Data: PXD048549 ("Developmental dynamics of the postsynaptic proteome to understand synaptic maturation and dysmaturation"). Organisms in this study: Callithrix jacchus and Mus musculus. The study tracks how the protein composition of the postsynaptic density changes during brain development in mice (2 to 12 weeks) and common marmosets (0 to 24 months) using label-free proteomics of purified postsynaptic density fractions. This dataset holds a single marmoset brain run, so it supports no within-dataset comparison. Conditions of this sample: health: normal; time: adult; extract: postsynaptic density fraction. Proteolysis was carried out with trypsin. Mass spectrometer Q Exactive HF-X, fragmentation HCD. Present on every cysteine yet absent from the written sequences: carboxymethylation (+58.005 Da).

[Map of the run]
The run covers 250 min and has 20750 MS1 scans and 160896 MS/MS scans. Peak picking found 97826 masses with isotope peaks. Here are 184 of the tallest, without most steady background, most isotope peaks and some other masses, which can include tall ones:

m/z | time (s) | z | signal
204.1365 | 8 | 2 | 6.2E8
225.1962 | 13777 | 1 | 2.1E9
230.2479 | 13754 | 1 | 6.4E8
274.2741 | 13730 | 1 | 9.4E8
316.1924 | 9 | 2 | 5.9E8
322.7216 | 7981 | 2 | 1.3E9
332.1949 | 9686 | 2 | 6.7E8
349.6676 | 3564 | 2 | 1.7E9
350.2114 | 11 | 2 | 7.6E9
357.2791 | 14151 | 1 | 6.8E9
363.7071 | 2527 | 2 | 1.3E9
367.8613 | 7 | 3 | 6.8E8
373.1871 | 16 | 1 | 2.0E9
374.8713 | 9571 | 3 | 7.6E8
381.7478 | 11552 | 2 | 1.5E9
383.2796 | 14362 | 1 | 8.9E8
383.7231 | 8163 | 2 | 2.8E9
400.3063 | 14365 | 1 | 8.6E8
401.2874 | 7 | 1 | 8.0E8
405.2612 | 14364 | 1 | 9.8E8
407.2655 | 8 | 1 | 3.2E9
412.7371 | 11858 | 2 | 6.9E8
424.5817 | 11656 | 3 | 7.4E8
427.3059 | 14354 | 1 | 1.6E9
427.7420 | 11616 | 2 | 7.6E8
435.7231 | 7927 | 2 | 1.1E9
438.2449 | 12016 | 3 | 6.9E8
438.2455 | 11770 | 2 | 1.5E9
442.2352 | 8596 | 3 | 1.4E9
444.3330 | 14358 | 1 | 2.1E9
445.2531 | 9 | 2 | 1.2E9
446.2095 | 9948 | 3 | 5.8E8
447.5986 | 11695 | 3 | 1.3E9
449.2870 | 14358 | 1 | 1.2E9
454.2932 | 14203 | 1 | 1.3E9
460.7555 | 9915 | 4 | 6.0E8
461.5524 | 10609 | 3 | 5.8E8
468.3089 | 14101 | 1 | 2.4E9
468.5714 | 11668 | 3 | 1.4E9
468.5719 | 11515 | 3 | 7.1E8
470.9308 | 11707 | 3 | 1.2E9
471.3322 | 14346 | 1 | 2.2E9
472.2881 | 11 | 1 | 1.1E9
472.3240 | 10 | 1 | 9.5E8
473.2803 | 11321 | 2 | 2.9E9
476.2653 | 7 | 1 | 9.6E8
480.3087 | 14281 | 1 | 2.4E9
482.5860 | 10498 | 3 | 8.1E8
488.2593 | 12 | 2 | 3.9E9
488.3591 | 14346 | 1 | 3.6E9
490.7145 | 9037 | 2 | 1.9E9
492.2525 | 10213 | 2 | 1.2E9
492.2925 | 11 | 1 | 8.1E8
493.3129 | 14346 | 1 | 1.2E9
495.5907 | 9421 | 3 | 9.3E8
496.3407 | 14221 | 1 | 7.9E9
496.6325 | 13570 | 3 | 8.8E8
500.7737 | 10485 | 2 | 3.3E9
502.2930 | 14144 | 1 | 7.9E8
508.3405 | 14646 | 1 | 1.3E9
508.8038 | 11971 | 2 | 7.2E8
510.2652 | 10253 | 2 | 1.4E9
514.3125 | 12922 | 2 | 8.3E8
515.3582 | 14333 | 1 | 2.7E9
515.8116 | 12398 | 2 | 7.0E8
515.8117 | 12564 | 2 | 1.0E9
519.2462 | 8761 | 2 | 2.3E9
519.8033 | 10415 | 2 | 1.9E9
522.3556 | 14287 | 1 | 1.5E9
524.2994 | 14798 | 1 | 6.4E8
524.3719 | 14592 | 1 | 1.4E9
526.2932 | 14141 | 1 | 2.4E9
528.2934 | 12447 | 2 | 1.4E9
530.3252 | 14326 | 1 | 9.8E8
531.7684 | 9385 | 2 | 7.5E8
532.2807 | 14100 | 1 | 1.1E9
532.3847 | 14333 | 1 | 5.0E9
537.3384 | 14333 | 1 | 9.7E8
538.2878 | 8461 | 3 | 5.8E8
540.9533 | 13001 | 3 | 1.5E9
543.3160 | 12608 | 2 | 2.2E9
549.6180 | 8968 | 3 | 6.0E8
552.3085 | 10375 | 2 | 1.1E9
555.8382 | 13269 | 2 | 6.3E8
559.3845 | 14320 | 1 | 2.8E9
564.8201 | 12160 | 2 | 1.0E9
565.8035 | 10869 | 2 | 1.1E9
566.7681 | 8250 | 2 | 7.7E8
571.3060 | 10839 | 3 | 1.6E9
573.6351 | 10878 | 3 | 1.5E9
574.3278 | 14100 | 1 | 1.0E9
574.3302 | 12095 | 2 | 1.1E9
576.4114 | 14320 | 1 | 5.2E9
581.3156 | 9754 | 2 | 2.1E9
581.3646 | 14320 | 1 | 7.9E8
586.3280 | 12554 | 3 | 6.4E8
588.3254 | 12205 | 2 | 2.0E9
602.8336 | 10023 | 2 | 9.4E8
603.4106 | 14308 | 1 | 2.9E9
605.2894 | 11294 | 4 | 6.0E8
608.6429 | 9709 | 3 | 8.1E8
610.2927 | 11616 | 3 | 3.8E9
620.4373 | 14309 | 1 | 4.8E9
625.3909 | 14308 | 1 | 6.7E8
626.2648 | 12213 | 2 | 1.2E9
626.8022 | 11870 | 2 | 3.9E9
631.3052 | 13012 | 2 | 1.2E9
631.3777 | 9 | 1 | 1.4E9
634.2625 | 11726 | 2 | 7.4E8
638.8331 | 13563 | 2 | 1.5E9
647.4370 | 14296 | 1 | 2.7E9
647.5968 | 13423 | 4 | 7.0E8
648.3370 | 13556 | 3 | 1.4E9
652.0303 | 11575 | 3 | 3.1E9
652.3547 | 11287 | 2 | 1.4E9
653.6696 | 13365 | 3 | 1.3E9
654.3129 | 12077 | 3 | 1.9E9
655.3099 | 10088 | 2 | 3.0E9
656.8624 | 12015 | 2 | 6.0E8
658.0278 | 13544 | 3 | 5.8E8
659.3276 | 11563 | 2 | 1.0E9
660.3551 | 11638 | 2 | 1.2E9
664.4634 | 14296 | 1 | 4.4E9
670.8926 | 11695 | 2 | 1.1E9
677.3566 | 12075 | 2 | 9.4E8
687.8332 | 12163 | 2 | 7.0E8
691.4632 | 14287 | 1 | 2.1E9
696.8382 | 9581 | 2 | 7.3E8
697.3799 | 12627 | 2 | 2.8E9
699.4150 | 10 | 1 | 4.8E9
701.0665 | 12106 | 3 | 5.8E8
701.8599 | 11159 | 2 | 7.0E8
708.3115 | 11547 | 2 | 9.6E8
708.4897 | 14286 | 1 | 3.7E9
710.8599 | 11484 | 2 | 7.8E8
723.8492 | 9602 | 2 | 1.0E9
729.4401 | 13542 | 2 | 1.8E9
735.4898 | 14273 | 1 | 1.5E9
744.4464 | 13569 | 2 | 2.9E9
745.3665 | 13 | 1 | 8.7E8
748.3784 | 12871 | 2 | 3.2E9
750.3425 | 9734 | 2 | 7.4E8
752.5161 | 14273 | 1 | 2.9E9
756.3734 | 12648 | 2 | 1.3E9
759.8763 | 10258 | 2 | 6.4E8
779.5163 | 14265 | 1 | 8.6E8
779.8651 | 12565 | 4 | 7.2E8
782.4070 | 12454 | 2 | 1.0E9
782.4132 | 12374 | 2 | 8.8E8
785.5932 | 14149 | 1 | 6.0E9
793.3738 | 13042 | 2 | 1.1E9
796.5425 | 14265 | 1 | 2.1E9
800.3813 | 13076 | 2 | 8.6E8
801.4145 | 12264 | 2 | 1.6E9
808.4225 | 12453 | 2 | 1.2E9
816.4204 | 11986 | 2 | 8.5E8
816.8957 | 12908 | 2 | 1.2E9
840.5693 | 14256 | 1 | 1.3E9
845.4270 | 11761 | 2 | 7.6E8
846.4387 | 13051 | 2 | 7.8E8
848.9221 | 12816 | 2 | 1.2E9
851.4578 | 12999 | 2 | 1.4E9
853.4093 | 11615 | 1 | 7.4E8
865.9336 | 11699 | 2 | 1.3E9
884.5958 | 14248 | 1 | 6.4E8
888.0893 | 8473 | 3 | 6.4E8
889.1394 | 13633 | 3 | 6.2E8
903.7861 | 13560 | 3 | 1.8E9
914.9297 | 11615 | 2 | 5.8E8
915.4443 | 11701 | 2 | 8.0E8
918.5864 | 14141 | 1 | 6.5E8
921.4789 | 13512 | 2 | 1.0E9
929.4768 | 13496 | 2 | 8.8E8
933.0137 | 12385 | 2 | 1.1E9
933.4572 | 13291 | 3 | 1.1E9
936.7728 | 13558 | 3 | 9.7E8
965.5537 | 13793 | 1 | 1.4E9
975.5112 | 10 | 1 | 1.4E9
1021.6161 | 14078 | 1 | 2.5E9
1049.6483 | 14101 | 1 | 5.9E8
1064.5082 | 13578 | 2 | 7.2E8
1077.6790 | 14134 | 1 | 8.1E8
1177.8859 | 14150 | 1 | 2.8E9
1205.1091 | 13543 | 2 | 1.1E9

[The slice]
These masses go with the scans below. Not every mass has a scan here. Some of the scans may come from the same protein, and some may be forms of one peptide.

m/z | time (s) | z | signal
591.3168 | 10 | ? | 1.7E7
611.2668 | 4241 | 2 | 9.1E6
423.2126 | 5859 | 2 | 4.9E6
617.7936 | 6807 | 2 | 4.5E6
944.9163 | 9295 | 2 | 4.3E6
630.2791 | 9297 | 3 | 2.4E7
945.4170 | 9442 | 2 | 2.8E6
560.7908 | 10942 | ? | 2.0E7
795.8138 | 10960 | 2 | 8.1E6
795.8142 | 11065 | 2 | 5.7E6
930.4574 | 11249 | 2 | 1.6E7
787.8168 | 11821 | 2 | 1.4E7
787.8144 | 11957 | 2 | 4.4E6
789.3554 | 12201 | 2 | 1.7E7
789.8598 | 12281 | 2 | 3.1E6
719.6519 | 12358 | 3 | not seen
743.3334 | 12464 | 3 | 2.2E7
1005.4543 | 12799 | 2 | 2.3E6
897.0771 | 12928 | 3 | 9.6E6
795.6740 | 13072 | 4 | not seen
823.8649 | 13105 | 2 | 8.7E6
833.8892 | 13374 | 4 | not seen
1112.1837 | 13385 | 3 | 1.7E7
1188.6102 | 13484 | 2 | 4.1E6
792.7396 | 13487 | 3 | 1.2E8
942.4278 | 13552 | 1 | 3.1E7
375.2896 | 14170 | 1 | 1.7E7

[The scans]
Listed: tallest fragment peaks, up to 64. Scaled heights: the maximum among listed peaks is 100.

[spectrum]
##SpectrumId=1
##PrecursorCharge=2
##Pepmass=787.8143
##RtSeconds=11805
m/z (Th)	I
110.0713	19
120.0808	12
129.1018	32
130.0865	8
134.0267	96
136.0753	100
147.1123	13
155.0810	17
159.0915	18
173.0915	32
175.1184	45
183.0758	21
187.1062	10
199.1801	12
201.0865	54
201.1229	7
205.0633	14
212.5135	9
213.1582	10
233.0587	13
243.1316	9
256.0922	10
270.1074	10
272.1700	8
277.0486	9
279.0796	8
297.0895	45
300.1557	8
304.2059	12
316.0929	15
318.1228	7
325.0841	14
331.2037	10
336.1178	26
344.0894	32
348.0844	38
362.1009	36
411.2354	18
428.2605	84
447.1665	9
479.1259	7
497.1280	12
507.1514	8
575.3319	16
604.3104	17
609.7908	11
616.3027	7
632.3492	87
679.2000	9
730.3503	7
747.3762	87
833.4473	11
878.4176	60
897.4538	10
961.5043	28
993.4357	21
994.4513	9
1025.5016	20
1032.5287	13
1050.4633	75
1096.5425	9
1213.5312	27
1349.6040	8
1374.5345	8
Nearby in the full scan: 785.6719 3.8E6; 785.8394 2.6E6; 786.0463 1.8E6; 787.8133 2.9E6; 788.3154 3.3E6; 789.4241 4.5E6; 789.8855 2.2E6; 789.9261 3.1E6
ID: EACYGDMDGFPGVR
Confidence: near certain, 99%
Matched peaks: 175.12: y1, 331.20: y3, 428.26: y4, 575.33: y5, 632.35: y6, 747.38: y7, 878.42: y8, 993.44: y9, 1050.46: y10, 1213.53: y11, 1374.53: y12, 201.09: b2, 362.10: b3, 411.24: y4-NH3, 730.35: y7-NH3, 183.08: b2-H2O, 344.09: b3-H2O, 507.15: b4-H2O, 679.20: b6-H2O, 173.09: a2, 155.08: internal PG, 205.06: internal AC-CO, 233.06: internal AC, 297.09: internal CY-CO, 325.08: internal CY, 336.12: internal YGD, 120.08: Imm-F, 136.08: Imm-Y

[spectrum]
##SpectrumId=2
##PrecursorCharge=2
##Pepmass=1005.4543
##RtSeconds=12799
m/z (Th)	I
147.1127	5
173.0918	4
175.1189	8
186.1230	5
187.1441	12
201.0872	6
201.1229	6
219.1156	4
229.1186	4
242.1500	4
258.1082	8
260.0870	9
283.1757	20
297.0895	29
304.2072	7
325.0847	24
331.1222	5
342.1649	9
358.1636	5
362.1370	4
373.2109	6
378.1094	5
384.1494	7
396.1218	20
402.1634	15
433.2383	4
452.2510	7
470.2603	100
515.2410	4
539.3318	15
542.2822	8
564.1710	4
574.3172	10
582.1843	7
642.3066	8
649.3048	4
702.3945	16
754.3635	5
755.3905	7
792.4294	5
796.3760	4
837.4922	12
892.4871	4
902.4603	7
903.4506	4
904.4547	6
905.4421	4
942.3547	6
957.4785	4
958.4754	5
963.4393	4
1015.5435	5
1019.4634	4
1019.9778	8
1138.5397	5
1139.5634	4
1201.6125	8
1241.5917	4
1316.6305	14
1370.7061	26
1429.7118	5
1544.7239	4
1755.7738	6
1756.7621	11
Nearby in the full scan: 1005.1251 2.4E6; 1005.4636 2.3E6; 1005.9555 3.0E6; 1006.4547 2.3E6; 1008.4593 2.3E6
ID: CYAADLNGELFLGDPPEK
Confidence: very likely, 90%
Matched peaks: 147.11: y1, 373.21: y3, 470.26: y4, 642.31: y6, 755.39: y7, 902.46: y8, 1015.54: y9, 1201.61: y11, 325.08: b2, 396.12: b3, 582.18: b5, 452.25: y4-H2O, 378.11: b3-H2O, 564.17: b5-H2O, 297.09: a2, 258.11: internal AAD

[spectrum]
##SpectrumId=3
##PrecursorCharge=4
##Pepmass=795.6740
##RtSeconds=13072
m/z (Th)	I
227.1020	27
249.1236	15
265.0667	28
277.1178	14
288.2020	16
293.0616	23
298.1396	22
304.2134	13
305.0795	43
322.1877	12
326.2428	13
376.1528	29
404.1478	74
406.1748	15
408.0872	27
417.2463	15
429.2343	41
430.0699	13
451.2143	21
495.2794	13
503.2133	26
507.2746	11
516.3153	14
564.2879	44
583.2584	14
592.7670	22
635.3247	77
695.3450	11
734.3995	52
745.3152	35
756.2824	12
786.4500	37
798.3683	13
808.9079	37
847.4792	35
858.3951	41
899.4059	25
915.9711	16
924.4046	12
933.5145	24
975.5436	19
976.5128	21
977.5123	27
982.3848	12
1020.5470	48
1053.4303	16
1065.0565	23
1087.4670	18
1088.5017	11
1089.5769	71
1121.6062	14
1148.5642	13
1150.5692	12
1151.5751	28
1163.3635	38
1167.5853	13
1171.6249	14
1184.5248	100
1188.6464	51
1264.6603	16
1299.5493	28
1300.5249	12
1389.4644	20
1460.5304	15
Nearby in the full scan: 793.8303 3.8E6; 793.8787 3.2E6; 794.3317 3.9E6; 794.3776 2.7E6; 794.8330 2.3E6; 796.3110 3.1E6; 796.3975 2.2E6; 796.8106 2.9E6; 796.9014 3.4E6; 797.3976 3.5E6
ID: ISGDAPLQGVLGGALTIPCHVHYLRPPPSR
Confidence: toss-up, 60%
Matched peaks: 808.91: y13(2+), 915.97: y15(2+), 1065.06: y19(2+), 1121.61: y20(2+), 1020.55: b21-H2O(2+)

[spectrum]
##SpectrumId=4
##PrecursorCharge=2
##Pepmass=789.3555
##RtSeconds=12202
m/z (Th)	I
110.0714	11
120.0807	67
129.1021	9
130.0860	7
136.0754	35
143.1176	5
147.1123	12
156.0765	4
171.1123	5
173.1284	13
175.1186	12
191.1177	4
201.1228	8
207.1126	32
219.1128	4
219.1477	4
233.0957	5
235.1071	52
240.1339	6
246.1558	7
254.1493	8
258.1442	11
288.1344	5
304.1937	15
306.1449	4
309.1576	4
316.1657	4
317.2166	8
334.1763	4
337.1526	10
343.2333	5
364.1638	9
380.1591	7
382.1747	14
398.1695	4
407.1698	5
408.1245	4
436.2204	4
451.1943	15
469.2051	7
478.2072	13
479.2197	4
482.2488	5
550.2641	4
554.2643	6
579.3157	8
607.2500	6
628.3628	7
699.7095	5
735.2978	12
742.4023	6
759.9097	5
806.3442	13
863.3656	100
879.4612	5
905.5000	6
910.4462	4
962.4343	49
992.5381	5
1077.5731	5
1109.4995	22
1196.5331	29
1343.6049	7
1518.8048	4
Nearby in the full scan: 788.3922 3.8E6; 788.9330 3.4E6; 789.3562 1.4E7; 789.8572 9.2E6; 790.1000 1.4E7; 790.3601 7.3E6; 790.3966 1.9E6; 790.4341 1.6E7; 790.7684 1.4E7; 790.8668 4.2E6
ID: YAFSFVGAQEACAR
Confidence: near certain, 99%
Matched peaks: 175.12: y1, 246.16: y2, 407.17: y3, 478.21: y4, 607.25: y5, 806.34: y7, 863.37: y8, 962.43: y9, 1109.50: y10, 1196.53: y11, 1343.60: y12, 235.11: b2, 382.17: b3, 469.21: b4, 364.16: b3-H2O, 451.19: b4-H2O, 207.11: a2, 191.12: internal AF-CO, 219.11: internal AF, 288.13: internal AFS-H2O, 306.14: internal AFS, 316.17: internal SFV-H2O, 334.18: internal SFV, 120.08: Imm-F, 136.08: Imm-Y
Further peaks fit a co-eluting peptide: GTLPPAALEPQTTVIHNPVDGIK [z=3] - 147.11: y1, 317.22: y3, 628.36: y6, 742.40: y7, 879.46: y8

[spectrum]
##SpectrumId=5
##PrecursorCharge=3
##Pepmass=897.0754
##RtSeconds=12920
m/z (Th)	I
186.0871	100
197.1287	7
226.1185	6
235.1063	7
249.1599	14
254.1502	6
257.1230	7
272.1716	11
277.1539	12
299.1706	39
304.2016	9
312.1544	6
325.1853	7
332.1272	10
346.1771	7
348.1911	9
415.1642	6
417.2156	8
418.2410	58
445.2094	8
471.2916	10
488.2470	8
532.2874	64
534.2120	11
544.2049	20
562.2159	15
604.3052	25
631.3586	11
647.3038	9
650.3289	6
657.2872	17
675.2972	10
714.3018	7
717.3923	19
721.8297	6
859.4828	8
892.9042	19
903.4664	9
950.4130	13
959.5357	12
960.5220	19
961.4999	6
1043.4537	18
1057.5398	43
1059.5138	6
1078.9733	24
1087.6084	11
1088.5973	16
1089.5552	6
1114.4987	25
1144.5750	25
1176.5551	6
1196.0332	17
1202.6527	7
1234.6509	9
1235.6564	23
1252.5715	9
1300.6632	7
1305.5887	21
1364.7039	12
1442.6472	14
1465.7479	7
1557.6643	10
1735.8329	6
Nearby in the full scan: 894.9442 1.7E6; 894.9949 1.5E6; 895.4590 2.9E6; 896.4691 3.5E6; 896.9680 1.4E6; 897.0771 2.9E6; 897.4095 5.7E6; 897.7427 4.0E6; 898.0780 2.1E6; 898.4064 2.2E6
ID: GQLYAAWDGGLDHCSPGWLADGSVR
Confidence: near certain, 99%
Matched peaks: 418.24: y4, 717.39: y7, 903.47: y8, 1057.54: y10, 1144.58: y11, 1305.59: y12, 1442.65: y13, 721.83: y13(2+), 1557.66: y14, 892.90: y17(2+), 950.41: y18(2+), 1114.50: y21(2+), 1196.03: y22(2+), 1252.57: y23(2+), 186.09: b2, 299.17: b3, 604.31: b6, 1043.45: b19(2+), 1078.97: b20(2+), 445.21: b4-NH3, 235.11: internal YA, 249.16: internal LY-CO, 277.15: internal LY, 348.19: internal LYA

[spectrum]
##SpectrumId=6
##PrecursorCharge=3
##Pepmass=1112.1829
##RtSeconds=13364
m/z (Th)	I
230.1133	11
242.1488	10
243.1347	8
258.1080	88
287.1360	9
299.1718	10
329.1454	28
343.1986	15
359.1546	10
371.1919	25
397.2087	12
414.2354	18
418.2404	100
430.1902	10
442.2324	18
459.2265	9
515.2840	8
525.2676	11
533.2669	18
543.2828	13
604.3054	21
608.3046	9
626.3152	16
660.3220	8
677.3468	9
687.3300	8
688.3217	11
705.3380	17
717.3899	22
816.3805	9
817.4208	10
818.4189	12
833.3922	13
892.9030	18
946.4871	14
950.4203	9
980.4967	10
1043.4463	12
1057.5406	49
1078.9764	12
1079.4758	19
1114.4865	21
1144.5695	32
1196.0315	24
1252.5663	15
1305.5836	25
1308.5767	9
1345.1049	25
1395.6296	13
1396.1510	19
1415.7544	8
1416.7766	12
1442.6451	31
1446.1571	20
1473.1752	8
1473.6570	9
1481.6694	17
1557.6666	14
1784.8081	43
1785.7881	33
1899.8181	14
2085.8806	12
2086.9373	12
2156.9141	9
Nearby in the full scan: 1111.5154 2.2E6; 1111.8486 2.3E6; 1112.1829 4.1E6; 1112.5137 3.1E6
ID: GAEIATTGQLYAAWDGGLDHCSPGWLADGSVR with an M+2 precursor
Confidence: near certain, 99%
Matched peaks: 418.24: y4, 533.27: y5, 604.31: y6, 717.39: y7, 1057.54: y10, 1144.57: y11, 1305.58: y12, 1442.65: y13, 1557.67: y14, 1784.81: y17, 892.90: y17(2+), 1899.82: y18, 950.42: y18(2+), 2085.88: y19, 1043.45: y19(2+), 2156.91: y20, 1078.98: y20(2+), 1114.49: y21(2+), 1196.03: y22(2+), 1252.57: y23(2+), 1345.10: y25(2+), 1395.63: y26(2+), 1446.16: y27(2+), 1481.67: y28(2+), 258.11: b3, 371.19: b4, 442.23: b5, 543.28: b6, 1308.58: b25(2+), 1473.18: y28-NH3(2+), 525.27: b6-H2O, 626.32: b7-H2O, 230.11: a3, 343.20: a4, 414.24: a5, 515.28: a6, 242.15: internal QL, 243.13: internal EI, 287.14: internal TGQ, 299.17: internal GQL, 359.15: internal DGSV, 1079.48: y20(2+) iso1

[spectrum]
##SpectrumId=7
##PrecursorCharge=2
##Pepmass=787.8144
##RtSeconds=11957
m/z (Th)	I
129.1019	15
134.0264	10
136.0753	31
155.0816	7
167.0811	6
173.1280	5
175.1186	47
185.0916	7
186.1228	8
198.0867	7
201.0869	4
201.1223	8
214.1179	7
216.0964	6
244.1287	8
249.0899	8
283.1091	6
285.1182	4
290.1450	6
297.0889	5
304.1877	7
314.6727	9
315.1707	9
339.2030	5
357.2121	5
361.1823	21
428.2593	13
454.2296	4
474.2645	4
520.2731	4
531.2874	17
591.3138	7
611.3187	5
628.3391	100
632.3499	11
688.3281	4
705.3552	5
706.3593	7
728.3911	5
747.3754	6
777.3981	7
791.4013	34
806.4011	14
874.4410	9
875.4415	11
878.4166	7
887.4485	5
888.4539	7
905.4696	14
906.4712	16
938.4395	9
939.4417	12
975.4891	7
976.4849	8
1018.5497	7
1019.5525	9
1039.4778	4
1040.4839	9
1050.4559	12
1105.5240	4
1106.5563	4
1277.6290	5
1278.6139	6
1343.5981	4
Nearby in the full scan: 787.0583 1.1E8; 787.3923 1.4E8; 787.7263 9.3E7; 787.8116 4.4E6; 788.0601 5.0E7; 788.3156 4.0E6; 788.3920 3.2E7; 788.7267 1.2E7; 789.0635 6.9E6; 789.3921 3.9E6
Same precursor as scan 1, but 3 min later. The peaks in common include that scan's b2, y1, y4, y6, y7, y8 and y10.
ID: EACYGDMDGFPGVR
Confidence: near certain, 99%
Matched peaks: 175.12: y1, 428.26: y4, 632.35: y6, 747.38: y7, 878.42: y8, 1050.46: y10, 201.09: b2, 136.08: Imm-Y

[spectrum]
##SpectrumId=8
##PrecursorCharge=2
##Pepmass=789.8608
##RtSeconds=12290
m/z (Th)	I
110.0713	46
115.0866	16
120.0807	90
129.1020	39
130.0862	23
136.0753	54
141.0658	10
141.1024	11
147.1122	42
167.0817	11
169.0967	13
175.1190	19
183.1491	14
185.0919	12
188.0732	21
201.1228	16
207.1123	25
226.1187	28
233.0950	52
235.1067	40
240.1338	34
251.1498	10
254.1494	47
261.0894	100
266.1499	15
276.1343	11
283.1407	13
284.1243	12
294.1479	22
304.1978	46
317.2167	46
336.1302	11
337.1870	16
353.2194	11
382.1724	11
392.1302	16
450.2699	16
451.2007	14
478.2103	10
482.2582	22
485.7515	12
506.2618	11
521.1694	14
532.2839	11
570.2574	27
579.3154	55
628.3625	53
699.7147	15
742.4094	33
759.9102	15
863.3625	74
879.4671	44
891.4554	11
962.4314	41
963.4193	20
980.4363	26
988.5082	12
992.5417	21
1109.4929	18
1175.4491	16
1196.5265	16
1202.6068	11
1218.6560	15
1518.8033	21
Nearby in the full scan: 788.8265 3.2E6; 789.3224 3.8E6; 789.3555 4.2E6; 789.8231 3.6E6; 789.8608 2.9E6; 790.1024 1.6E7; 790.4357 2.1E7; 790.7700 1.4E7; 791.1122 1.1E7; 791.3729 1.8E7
ID: YAFSFVGAQEACAR with an M+1 precursor
Confidence: near certain, 99%
Matched peaks: 175.12: y1, 478.21: y4, 863.36: y8, 962.43: y9, 1109.49: y10, 1196.53: y11, 235.11: b2, 382.17: b3, 451.20: b4-H2O, 207.11: a2, 120.08: Imm-F, 136.08: Imm-Y

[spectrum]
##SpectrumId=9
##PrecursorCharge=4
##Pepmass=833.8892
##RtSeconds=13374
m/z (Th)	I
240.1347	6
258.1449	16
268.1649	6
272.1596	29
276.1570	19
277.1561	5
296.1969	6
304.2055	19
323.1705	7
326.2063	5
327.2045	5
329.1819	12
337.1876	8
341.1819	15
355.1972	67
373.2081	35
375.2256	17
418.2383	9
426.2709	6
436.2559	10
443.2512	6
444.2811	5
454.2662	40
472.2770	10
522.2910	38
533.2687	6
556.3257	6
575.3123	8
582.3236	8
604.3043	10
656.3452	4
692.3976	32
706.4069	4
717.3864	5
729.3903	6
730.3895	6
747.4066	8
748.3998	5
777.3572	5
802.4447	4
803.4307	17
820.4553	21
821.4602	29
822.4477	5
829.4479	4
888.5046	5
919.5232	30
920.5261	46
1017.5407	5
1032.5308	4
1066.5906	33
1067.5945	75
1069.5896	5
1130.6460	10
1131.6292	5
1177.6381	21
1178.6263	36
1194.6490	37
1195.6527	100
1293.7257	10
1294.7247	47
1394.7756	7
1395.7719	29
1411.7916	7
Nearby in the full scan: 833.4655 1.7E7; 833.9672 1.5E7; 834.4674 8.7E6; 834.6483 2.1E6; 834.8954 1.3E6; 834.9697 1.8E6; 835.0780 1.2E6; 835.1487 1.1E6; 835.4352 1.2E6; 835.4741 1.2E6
ID: GAEIATTGQLYAAWDGGLDHCSPGWLADGSVR
Confidence: toss-up, 60%
Matched peaks: 418.24: y4, 533.27: y5, 604.30: y6, 717.39: y7
Further peaks fit a co-eluting peptide: SALTVQFVQGIFVEK [z=2] - 272.16: b3, 276.16: y2, 373.21: b4, 375.23: y3, 472.28: b5, 522.29: y4, 692.40: y6, 747.41: b7, 820.46: y7, 919.52: y8, 1066.59: y9, 1194.65: y10, 1293.73: y11, 1394.78: y12

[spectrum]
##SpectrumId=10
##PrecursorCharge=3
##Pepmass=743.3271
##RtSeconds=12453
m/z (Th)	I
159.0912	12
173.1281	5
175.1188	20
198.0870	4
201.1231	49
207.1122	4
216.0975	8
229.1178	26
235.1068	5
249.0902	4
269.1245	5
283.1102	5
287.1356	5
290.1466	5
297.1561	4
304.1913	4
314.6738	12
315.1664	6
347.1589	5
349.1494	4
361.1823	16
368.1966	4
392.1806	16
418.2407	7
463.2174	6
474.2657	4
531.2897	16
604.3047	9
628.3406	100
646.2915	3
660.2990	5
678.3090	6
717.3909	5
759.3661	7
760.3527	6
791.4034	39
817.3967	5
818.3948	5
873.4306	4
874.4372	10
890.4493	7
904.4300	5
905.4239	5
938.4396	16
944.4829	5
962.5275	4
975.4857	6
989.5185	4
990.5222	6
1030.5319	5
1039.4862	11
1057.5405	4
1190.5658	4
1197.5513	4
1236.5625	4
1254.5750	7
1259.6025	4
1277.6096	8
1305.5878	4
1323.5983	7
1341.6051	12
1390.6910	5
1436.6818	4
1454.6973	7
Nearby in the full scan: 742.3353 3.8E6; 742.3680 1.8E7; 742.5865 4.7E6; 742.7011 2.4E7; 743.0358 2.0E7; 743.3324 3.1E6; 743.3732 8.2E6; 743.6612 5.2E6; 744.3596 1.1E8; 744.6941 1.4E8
Compared with scan 5, this peptide measures about 461.24 Da lighter. Shared peaks include that scan's y4, y7, y10 and y12.
ID: AAWDGGLDHCSPGWLADGSVR
Confidence: likely, 80%
Matched peaks: 175.12: y1, 418.24: y4, 604.30: y6, 717.39: y7, 1057.54: y10, 1305.59: y12, 159.09: Imm-W

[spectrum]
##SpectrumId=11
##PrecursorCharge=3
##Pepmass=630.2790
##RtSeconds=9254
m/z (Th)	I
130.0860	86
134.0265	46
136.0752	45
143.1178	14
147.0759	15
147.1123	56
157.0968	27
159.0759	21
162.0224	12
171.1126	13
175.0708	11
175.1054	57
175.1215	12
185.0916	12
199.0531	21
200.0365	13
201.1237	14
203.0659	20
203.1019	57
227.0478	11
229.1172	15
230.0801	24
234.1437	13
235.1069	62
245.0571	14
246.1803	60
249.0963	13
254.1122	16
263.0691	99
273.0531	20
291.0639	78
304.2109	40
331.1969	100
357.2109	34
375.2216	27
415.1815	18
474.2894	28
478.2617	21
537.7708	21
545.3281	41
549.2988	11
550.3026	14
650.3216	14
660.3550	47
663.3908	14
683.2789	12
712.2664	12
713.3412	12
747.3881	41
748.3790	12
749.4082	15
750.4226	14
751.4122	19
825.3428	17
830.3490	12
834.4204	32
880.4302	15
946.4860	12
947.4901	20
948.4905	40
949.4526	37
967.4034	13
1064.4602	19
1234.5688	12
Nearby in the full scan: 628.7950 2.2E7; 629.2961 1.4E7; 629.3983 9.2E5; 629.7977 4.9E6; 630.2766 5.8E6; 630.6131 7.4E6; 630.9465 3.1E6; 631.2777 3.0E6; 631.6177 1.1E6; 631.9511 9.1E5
ID: CEVQHGIDDSSDAVEVK
Confidence: near certain, 99%
Matched peaks: 147.11: y1, 246.18: y2, 375.22: y3, 474.29: y4, 545.33: y5, 660.36: y6, 747.39: y7, 834.42: y8, 949.45: y9, 1064.46: y10, 1234.57: y12, 291.06: b2, 712.27: b6, 825.34: b7, 130.09: y1-NH3, 357.21: y3-H2O, 273.05: b2-H2O, 134.03: a1, 263.07: a2, 143.12: internal GI-CO, 147.08: internal SS-CO, 171.11: internal GI, 175.07: internal SS, 201.12: internal EV-CO, 203.07: internal DS, 229.12: internal EV, 415.18: internal DAVE

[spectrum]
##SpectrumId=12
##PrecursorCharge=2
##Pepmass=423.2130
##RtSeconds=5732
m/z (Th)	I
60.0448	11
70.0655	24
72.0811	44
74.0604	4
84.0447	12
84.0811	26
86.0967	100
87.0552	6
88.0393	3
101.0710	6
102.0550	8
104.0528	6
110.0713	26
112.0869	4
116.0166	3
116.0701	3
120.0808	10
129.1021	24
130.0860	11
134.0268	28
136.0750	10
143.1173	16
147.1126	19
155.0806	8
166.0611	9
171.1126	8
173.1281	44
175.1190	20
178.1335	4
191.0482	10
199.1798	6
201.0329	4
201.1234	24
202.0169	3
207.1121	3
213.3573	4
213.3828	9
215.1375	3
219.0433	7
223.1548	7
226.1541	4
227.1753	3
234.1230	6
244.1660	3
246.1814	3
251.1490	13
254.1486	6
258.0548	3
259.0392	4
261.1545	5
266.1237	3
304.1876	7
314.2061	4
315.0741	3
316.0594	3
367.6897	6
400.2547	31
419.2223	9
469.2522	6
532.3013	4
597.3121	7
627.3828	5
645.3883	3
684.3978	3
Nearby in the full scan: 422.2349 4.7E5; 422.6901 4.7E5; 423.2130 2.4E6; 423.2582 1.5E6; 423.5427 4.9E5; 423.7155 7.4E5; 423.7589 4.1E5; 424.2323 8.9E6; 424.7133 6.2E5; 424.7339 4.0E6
ID: CGGGLPGVK
Confidence: near certain, 99%
Matched peaks: 147.11: y1, 246.18: y2, 400.25: y4, 627.38: y7, 684.40: y8, 219.04: b2, 129.10: y1-H2O, 130.09: y1-NH3, 201.03: b2-H2O, 258.05: b3-H2O, 315.07: b4-H2O, 134.03: a1, 191.05: a2, 143.12: internal GL-CO, 155.08: internal PG, 171.11: internal GL, 254.15: internal PGV, 70.07: Imm-P, 72.08: Imm-V, 84.08: Imm-K-NH3, 86.10: Imm-L/I

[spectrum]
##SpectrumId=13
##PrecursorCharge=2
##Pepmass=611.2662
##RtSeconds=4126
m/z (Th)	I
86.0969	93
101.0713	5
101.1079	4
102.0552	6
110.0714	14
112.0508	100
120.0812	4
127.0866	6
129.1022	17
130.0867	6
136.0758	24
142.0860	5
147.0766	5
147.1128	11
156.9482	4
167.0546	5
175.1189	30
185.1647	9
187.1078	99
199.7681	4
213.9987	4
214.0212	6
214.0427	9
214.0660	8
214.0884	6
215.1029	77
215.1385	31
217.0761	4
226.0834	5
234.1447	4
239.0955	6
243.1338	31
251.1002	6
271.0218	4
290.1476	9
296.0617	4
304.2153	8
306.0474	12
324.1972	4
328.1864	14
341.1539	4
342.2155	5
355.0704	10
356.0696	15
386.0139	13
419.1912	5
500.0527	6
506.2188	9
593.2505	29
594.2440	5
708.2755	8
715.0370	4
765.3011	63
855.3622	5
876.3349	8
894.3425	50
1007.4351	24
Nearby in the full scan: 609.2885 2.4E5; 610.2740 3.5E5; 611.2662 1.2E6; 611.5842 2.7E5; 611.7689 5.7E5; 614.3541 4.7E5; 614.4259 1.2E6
ID: DVLEGDSSEDR
Confidence: near certain, 99%
Matched peaks: 175.12: y1, 290.15: y2, 419.19: y3, 506.22: y4, 593.25: y5, 708.28: y6, 765.30: y7, 894.34: y8, 1007.44: y9, 215.10: b2, 328.19: b3, 876.33: y8-H2O, 187.11: a2, 215.14: internal LE-CO, 243.13: internal LE, 86.10: Imm-L/I, 102.06: Imm-E

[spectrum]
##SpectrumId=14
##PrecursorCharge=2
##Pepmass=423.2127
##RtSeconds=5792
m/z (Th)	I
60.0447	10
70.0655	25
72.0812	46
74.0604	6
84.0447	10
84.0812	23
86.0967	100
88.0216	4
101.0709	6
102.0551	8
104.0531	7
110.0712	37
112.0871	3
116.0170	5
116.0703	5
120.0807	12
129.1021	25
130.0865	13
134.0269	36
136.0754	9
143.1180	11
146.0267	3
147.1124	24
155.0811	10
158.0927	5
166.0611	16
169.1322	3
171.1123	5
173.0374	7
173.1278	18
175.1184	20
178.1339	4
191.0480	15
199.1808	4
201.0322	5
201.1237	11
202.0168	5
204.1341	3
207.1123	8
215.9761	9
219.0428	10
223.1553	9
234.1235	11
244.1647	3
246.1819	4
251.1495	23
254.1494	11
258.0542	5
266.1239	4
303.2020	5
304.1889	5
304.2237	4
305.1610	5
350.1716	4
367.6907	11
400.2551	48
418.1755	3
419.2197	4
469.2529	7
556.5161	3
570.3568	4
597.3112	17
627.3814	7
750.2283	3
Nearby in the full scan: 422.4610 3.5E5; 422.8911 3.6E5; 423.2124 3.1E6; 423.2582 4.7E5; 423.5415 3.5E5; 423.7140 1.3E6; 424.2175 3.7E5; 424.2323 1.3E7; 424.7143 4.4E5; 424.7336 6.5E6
Same precursor as scan 12. Shared peaks include scan 12's b2, y1, y2, y4 and y7.
ID: CGGGLPGVK
Confidence: near certain, 99%
Matched peaks: 147.11: y1, 246.18: y2, 303.20: y3, 400.26: y4, 570.36: y6, 627.38: y7, 219.04: b2, 129.10: y1-H2O, 130.09: y1-NH3, 201.03: b2-H2O, 258.05: b3-H2O, 134.03: a1, 191.05: a2, 143.12: internal GL-CO, 155.08: internal PG, 171.11: internal GL, 254.15: internal PGV, 70.07: Imm-P, 72.08: Imm-V, 84.08: Imm-K-NH3, 86.10: Imm-L/I

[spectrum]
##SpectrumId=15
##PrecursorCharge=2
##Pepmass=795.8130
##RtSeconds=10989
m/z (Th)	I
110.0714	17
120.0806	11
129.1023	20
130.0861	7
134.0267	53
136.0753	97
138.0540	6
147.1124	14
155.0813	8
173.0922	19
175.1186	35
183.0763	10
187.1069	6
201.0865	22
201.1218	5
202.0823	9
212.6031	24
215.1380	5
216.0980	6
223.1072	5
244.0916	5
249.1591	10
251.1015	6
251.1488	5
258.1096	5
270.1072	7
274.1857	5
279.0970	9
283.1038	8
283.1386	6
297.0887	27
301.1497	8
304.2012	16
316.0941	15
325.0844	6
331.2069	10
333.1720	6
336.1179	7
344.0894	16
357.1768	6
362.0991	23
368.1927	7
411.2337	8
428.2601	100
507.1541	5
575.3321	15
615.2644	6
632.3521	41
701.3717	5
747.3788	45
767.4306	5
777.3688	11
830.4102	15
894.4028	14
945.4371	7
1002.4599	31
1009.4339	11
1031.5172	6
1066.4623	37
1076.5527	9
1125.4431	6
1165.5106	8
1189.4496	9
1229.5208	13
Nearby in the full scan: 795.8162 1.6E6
Relative to scan 7, this peptide measures about 16.00 Da heavier. The peaks in common include that scan's b2, y1, y4, y6 and y7. Shifted by that mass: scan 7's y8 to 894.40, y10 to 1066.46.
ID: EACYGDM(+15.99)DGFPGVR
Confidence: near certain, 99%
Matched peaks: 175.12: y1, 274.19: y2, 331.21: y3, 428.26: y4, 575.33: y5, 632.35: y6, 747.38: y7, 894.40: y8, 1009.43: y9, 1066.46: y10, 1229.52: y11, 615.26: y11(2+), 201.09: b2, 362.10: b3, 411.23: y4-NH3, 830.41: y8-CH4SO, 945.44: y9-CH4SO, 1002.46: y10-CH4SO, 183.08: b2-H2O, 344.09: b3-H2O, 507.15: b4-H2O, 173.09: a2, 155.08: internal PG, 297.09: internal CY-CO, 325.08: internal CY, 336.12: internal YGD, 120.08: Imm-F, 136.08: Imm-Y

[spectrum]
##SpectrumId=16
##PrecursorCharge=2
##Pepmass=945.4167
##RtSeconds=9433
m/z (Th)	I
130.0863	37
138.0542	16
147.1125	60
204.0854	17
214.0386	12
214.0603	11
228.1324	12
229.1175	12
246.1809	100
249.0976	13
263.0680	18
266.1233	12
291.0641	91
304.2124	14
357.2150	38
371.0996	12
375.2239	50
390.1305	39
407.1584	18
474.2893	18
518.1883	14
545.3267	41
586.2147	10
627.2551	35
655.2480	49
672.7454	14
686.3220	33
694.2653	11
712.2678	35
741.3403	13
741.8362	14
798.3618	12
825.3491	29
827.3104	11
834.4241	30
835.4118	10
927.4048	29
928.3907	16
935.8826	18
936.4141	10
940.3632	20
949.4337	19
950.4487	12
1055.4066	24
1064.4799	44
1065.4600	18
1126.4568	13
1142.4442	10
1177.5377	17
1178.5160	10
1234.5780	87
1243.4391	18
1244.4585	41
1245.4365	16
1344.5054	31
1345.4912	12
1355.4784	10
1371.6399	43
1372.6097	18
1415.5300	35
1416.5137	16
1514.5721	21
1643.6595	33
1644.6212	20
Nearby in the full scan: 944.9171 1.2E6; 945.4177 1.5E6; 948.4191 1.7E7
ID: CEVQHGIDDSSDAVEVK with an M+1 precursor
Confidence: near certain, 99%
Matched peaks: 147.11: y1, 246.18: y2, 375.22: y3, 474.29: y4, 545.33: y5, 834.42: y8, 949.43: y9, 1064.48: y10, 1177.54: y11, 1234.58: y12, 1371.64: y13, 686.32: y13(2+), 291.06: b2, 390.13: b3, 518.19: b4, 655.25: b5, 712.27: b6, 825.35: b7, 1055.41: b9, 1142.44: b10, 1344.51: b12, 672.75: b12(2+), 1415.53: b13, 1643.66: b15, 130.09: y1-NH3, 357.22: y3-H2O, 741.34: y14-H2O(2+), 741.84: y14-NH3(2+), 694.27: b6-H2O, 263.07: a2, 627.26: a5, 936.41: parent-NH3(2+), 228.13: internal VQ, 229.12: internal EV, 266.12: internal QH

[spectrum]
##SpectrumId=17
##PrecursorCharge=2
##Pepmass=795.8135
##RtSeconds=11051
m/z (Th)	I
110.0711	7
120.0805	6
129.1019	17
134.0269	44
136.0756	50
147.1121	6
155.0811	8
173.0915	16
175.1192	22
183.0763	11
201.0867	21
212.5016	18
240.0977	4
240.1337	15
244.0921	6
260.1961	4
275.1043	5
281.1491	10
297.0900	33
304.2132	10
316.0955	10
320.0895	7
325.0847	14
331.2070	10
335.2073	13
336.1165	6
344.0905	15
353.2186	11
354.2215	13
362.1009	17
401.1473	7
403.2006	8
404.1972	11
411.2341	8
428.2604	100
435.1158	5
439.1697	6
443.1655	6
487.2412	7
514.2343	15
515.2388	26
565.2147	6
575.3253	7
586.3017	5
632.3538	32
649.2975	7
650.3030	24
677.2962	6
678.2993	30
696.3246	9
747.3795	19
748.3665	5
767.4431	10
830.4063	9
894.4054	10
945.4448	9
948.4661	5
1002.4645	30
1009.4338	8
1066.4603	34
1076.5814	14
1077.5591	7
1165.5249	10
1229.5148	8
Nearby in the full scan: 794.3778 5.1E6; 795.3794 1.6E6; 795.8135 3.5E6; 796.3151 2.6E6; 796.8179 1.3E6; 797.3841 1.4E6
Same precursor as scan 15. Shared peaks include that scan's y4, y5, y6, y7, y8, y9, y10 and y11.
ID: EACYGDM(+15.99)DGFPGVR
Confidence: near certain, 99%
Matched peaks: 175.12: y1, 331.21: y3, 428.26: y4, 575.33: y5, 632.35: y6, 747.38: y7, 894.41: y8, 1009.43: y9, 1066.46: y10, 1229.51: y11, 201.09: b2, 362.10: b3, 411.23: y4-NH3, 945.44: y9-CH4SO, 1002.46: y10-CH4SO, 1165.52: y11-CH4SO, 183.08: b2-H2O, 344.09: b3-H2O, 173.09: a2, 155.08: internal PG, 297.09: internal CY-CO, 320.09: internal GDM(+15.99), 325.08: internal CY, 336.12: internal YGD, 435.12: internal GDM(+15.99)D, 120.08: Imm-F, 136.08: Imm-Y

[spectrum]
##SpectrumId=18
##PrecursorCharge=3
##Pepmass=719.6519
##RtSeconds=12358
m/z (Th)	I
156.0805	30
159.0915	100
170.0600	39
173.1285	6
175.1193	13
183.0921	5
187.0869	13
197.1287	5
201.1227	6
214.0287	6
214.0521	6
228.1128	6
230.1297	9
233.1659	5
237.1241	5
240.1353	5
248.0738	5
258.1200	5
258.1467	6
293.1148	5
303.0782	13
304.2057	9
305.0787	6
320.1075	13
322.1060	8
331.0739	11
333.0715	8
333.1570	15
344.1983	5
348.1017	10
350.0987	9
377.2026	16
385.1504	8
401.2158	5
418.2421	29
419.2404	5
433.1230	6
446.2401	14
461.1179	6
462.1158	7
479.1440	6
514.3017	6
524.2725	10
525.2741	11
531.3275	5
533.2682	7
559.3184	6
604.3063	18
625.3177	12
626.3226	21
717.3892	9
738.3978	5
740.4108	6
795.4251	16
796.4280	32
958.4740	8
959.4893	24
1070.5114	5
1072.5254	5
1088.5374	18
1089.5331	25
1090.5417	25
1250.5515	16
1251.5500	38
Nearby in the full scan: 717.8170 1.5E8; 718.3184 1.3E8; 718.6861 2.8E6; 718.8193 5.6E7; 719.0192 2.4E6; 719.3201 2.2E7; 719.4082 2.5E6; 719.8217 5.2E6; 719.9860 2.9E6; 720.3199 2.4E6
ID: AWDGGLDHCSPGWLADGSVR
Confidence: very likely, 90%
Matched peaks: 175.12: y1, 418.24: y4, 533.27: y5, 604.31: y6, 717.39: y7, 401.22: y4-NH3, 230.13: a2, 159.09: Imm-W

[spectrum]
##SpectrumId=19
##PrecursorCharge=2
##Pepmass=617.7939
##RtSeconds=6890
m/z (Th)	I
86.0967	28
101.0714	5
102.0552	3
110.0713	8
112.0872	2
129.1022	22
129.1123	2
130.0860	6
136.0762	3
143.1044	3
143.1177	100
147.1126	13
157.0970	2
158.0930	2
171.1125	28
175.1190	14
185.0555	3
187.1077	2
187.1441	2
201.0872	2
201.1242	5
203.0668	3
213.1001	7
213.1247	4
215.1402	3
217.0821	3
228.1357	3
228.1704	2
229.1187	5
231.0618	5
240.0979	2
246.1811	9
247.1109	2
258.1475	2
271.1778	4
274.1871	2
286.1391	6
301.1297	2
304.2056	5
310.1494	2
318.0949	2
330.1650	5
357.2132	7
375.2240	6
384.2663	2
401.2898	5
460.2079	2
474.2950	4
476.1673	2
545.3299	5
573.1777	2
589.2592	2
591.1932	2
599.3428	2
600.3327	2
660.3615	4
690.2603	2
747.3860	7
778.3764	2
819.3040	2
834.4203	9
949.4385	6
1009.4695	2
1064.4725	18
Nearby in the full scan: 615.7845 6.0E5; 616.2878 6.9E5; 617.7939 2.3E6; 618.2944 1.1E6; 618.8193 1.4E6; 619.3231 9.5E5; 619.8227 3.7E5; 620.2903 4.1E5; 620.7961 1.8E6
Against scan 11, this peptide measures about 654.24 Da lighter. Shared peaks include that scan's y3, y4, y5, y6, y7, y8, y9 and y10.
ID: GIDDSSDAVEVK
Confidence: near certain, 99%
Matched peaks: 147.11: y1, 246.18: y2, 375.22: y3, 474.30: y4, 545.33: y5, 660.36: y6, 747.39: y7, 834.42: y8, 949.44: y9, 1064.47: y10, 171.11: b2, 286.14: b3, 690.26: b7, 129.10: y1-H2O, 130.09: y1-NH3, 228.17: y2-H2O, 357.21: y3-H2O, 143.12: a2, 258.15: a3, 185.06: internal DS-H2O, 201.12: internal ID-CO, 203.07: internal DS, 229.12: internal ID, 231.06: internal DD, 318.09: internal DDS, 86.10: Imm-L/I, 102.06: Imm-E

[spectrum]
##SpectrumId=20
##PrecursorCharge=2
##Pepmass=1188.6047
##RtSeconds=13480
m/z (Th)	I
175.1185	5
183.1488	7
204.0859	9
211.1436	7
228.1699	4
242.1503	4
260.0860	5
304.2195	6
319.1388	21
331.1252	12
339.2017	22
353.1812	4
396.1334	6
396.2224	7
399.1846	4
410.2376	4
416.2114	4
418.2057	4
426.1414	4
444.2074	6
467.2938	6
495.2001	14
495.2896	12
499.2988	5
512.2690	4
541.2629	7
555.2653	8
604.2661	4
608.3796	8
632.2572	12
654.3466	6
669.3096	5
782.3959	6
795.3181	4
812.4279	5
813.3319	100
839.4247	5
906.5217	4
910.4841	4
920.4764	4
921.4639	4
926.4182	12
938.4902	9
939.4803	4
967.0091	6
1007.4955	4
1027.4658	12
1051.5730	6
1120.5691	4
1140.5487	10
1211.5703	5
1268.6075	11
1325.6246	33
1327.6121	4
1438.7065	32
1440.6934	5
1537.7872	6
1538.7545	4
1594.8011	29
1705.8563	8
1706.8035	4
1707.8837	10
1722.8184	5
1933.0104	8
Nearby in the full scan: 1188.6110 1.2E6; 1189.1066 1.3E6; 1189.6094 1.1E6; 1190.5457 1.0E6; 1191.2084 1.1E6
ID: ISGDAPLQGVLGGALTIPCHVHY
Confidence: near certain, 99%
Matched peaks: 319.14: y2, 418.21: y3, 555.27: y4, 813.33: y6, 926.42: y7, 1027.47: y8, 1140.55: y9, 1211.57: y10, 1268.61: y11, 1325.62: y12, 1438.71: y13, 1537.79: y14, 1594.80: y15, 1933.01: y18, 967.01: y18(2+), 444.21: b5, 541.26: b6, 654.35: b7, 782.40: b8, 839.42: b9, 938.49: b10, 1051.57: b11, 920.48: b10-H2O, 921.46: b10-NH3, 416.21: a5, 183.15: internal PL-CO, 211.14: internal PL, 242.15: internal LQ, 260.09: internal SGD, 331.13: internal SGDA, 339.20: internal PLQ, 396.13: internal PCH, 396.22: internal PLQG, 410.24: internal APLQ, 495.20: internal PCHV, 495.29: internal PLQGV, 632.26: internal PCHVH

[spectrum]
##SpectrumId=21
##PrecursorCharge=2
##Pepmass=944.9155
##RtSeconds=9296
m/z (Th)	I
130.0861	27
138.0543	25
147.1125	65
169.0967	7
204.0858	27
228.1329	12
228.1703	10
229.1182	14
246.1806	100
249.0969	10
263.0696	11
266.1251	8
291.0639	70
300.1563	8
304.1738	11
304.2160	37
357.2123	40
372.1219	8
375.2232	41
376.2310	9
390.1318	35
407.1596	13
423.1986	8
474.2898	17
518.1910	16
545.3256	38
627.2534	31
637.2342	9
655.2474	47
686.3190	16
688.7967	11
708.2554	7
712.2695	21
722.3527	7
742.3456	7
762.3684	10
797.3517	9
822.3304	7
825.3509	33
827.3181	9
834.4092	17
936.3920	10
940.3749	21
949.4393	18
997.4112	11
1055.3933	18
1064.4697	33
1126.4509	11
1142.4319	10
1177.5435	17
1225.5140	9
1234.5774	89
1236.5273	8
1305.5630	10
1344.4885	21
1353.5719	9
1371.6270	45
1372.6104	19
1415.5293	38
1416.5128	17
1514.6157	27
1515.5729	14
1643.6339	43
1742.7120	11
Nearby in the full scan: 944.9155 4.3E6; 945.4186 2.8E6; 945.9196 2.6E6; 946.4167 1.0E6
The same neutral mass as scan 11, at another charge. Shared peaks include scan 11's y2, y3, y4, y5, y8, y9, y10 and y12.
ID: CEVQHGIDDSSDAVEVK
Confidence: near certain, 99%
Matched peaks: 147.11: y1, 246.18: y2, 375.22: y3, 474.29: y4, 545.33: y5, 834.41: y8, 949.44: y9, 1064.47: y10, 1177.54: y11, 1234.58: y12, 1371.63: y13, 686.32: y13(2+), 291.06: b2, 390.13: b3, 518.19: b4, 655.25: b5, 712.27: b6, 825.35: b7, 940.37: b8, 1055.39: b9, 1142.43: b10, 1344.49: b12, 1415.53: b13, 708.26: b13(2+), 1514.62: b14, 1643.63: b15, 822.33: b15(2+), 1742.71: b16, 130.09: y1-NH3, 228.17: y2-H2O, 357.21: y3-H2O, 372.12: b3-H2O, 637.23: b5-H2O, 263.07: a2, 627.25: a5, 797.35: a7, 936.39: parent-NH3(2+), 228.13: internal VQ, 229.12: internal EV, 266.13: internal QH, 300.16: internal AVE, 423.20: internal HGID

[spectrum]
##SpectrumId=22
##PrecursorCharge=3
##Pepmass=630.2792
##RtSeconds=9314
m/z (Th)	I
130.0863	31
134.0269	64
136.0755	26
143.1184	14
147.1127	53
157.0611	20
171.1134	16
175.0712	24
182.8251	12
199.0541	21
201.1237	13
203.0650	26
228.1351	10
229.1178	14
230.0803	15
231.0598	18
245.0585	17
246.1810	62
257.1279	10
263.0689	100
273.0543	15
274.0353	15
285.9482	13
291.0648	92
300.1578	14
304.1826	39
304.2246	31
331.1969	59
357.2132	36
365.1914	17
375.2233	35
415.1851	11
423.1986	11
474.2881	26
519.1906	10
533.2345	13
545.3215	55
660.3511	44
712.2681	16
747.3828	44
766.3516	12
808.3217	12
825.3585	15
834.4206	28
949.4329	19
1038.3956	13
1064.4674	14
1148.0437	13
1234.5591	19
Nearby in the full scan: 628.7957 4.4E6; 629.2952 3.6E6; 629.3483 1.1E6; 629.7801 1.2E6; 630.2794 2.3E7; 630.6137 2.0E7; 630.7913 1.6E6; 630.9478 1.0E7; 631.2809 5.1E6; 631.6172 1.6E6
Same precursor as scan 11. Shared peaks include that scan's y4, y5, y6, y7, y8, y9, y10 and y12.
ID: CEVQHGIDDSSDAVEVK
Confidence: near certain, 99%
Matched peaks: 147.11: y1, 246.18: y2, 375.22: y3, 474.29: y4, 545.32: y5, 660.35: y6, 747.38: y7, 834.42: y8, 949.43: y9, 1064.47: y10, 1234.56: y12, 291.06: b2, 712.27: b6, 825.36: b7, 130.09: y1-NH3, 357.21: y3-H2O, 365.19: y7-H2O(2+), 273.05: b2-H2O, 808.32: b7-NH3, 1038.40: b9-NH3, 519.19: b9-H2O(2+), 134.03: a1, 263.07: a2, 143.12: internal GI-CO, 157.06: internal SS-H2O, 171.11: internal GI, 175.07: internal SS, 201.12: internal EV-CO, 203.07: internal DS, 228.14: internal VQ, 229.12: internal EV, 231.06: internal DD, 423.20: internal HGID

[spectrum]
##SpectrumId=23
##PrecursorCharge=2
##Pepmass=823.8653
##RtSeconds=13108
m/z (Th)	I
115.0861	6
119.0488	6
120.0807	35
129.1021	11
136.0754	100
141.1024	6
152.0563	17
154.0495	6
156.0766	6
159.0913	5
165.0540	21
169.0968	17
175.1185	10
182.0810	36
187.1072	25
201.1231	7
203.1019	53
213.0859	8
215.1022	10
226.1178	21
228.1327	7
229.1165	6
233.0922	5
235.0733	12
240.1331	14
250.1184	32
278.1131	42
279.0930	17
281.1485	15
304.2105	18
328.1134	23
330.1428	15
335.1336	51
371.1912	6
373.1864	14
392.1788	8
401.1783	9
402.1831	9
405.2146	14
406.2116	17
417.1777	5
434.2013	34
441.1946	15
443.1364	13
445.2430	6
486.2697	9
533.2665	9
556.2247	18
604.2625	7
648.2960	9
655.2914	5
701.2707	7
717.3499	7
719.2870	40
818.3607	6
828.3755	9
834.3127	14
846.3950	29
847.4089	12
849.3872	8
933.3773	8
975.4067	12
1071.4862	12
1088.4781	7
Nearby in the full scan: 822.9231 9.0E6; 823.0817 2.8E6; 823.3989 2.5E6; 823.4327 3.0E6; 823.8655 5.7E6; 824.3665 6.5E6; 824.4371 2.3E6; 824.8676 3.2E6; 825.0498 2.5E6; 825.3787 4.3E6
ID: NYGVVDPDDLYDVY
Confidence: near certain, 99%
Matched peaks: 182.08: y1, 281.15: y2, 278.11: b2, 335.13: b3, 434.20: b4, 533.27: b5, 648.30: b6, 975.41: b9, 1088.48: b10, 417.18: b4-NH3, 250.12: a2, 328.11: internal DPD, 371.19: internal GVVD, 392.18: internal DLY, 441.19: internal PDDL, 443.14: internal DPDD, 604.26: internal PDDLY, 719.29: internal PDDLYD, 136.08: Imm-Y

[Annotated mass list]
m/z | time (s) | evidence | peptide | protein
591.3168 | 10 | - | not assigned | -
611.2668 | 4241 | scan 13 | DVLEGDSSEDR | BCAN
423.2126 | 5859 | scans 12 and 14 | CGGGLPGVK | BCAN
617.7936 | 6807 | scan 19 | GIDDSSDAVEVK | BCAN
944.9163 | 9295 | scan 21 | CEVQHGIDDSSDAVEVK | BCAN
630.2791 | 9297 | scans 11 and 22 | CEVQHGIDDSSDAVEVK | BCAN
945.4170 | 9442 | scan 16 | CEVQHGIDDSSDAVEVK with an M+1 precursor | BCAN
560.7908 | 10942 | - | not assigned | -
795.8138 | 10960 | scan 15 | EACYGDM(+15.99)DGFPGVR | BCAN
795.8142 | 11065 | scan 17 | EACYGDM(+15.99)DGFPGVR | BCAN
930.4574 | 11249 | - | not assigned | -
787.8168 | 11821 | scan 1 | EACYGDMDGFPGVR | BCAN
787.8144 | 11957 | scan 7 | EACYGDMDGFPGVR | BCAN
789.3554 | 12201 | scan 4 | YAFSFVGAQEACAR | BCAN
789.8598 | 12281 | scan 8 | YAFSFVGAQEACAR with an M+1 precursor | BCAN
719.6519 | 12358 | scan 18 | AWDGGLDHCSPGWLADGSVR | BCAN
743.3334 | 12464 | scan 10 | AAWDGGLDHCSPGWLADGSVR (uncertain) | BCAN, if the peptide is right
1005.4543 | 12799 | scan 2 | CYAADLNGELFLGDPPEK | BCAN
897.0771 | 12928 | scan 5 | GQLYAAWDGGLDHCSPGWLADGSVR | BCAN
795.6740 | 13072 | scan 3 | ISGDAPLQGVLGGALTIPCHVHYLRPPPSR (uncertain) | BCAN, if the peptide is right
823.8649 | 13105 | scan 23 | NYGVVDPDDLYDVY | BCAN
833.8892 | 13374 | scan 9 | GAEIATTGQLYAAWDGGLDHCSPGWLADGSVR (uncertain) | BCAN, if the peptide is right
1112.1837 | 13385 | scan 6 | GAEIATTGQLYAAWDGGLDHCSPGWLADGSVR with an M+2 precursor | BCAN
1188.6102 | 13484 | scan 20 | ISGDAPLQGVLGGALTIPCHVHY | BCAN
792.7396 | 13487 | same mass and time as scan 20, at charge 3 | ISGDAPLQGVLGGALTIPCHVHY | BCAN
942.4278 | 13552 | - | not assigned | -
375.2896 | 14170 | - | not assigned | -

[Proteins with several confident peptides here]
- Scans 1, 2, 4, 5, 6, 7, 8, 11, 12, 13, 14, 15, 16, 17, 18, 19, 20, 21, 22 and 23: 12 peptides of Brevican core protein (BCAN, U3DP31). These scans cover residues 23-33, 39-61, 137-153, 168-181, 222-267, 281-312 and 322-330 of its 908 residues. Scans 3, 9 and 10 may belong here too.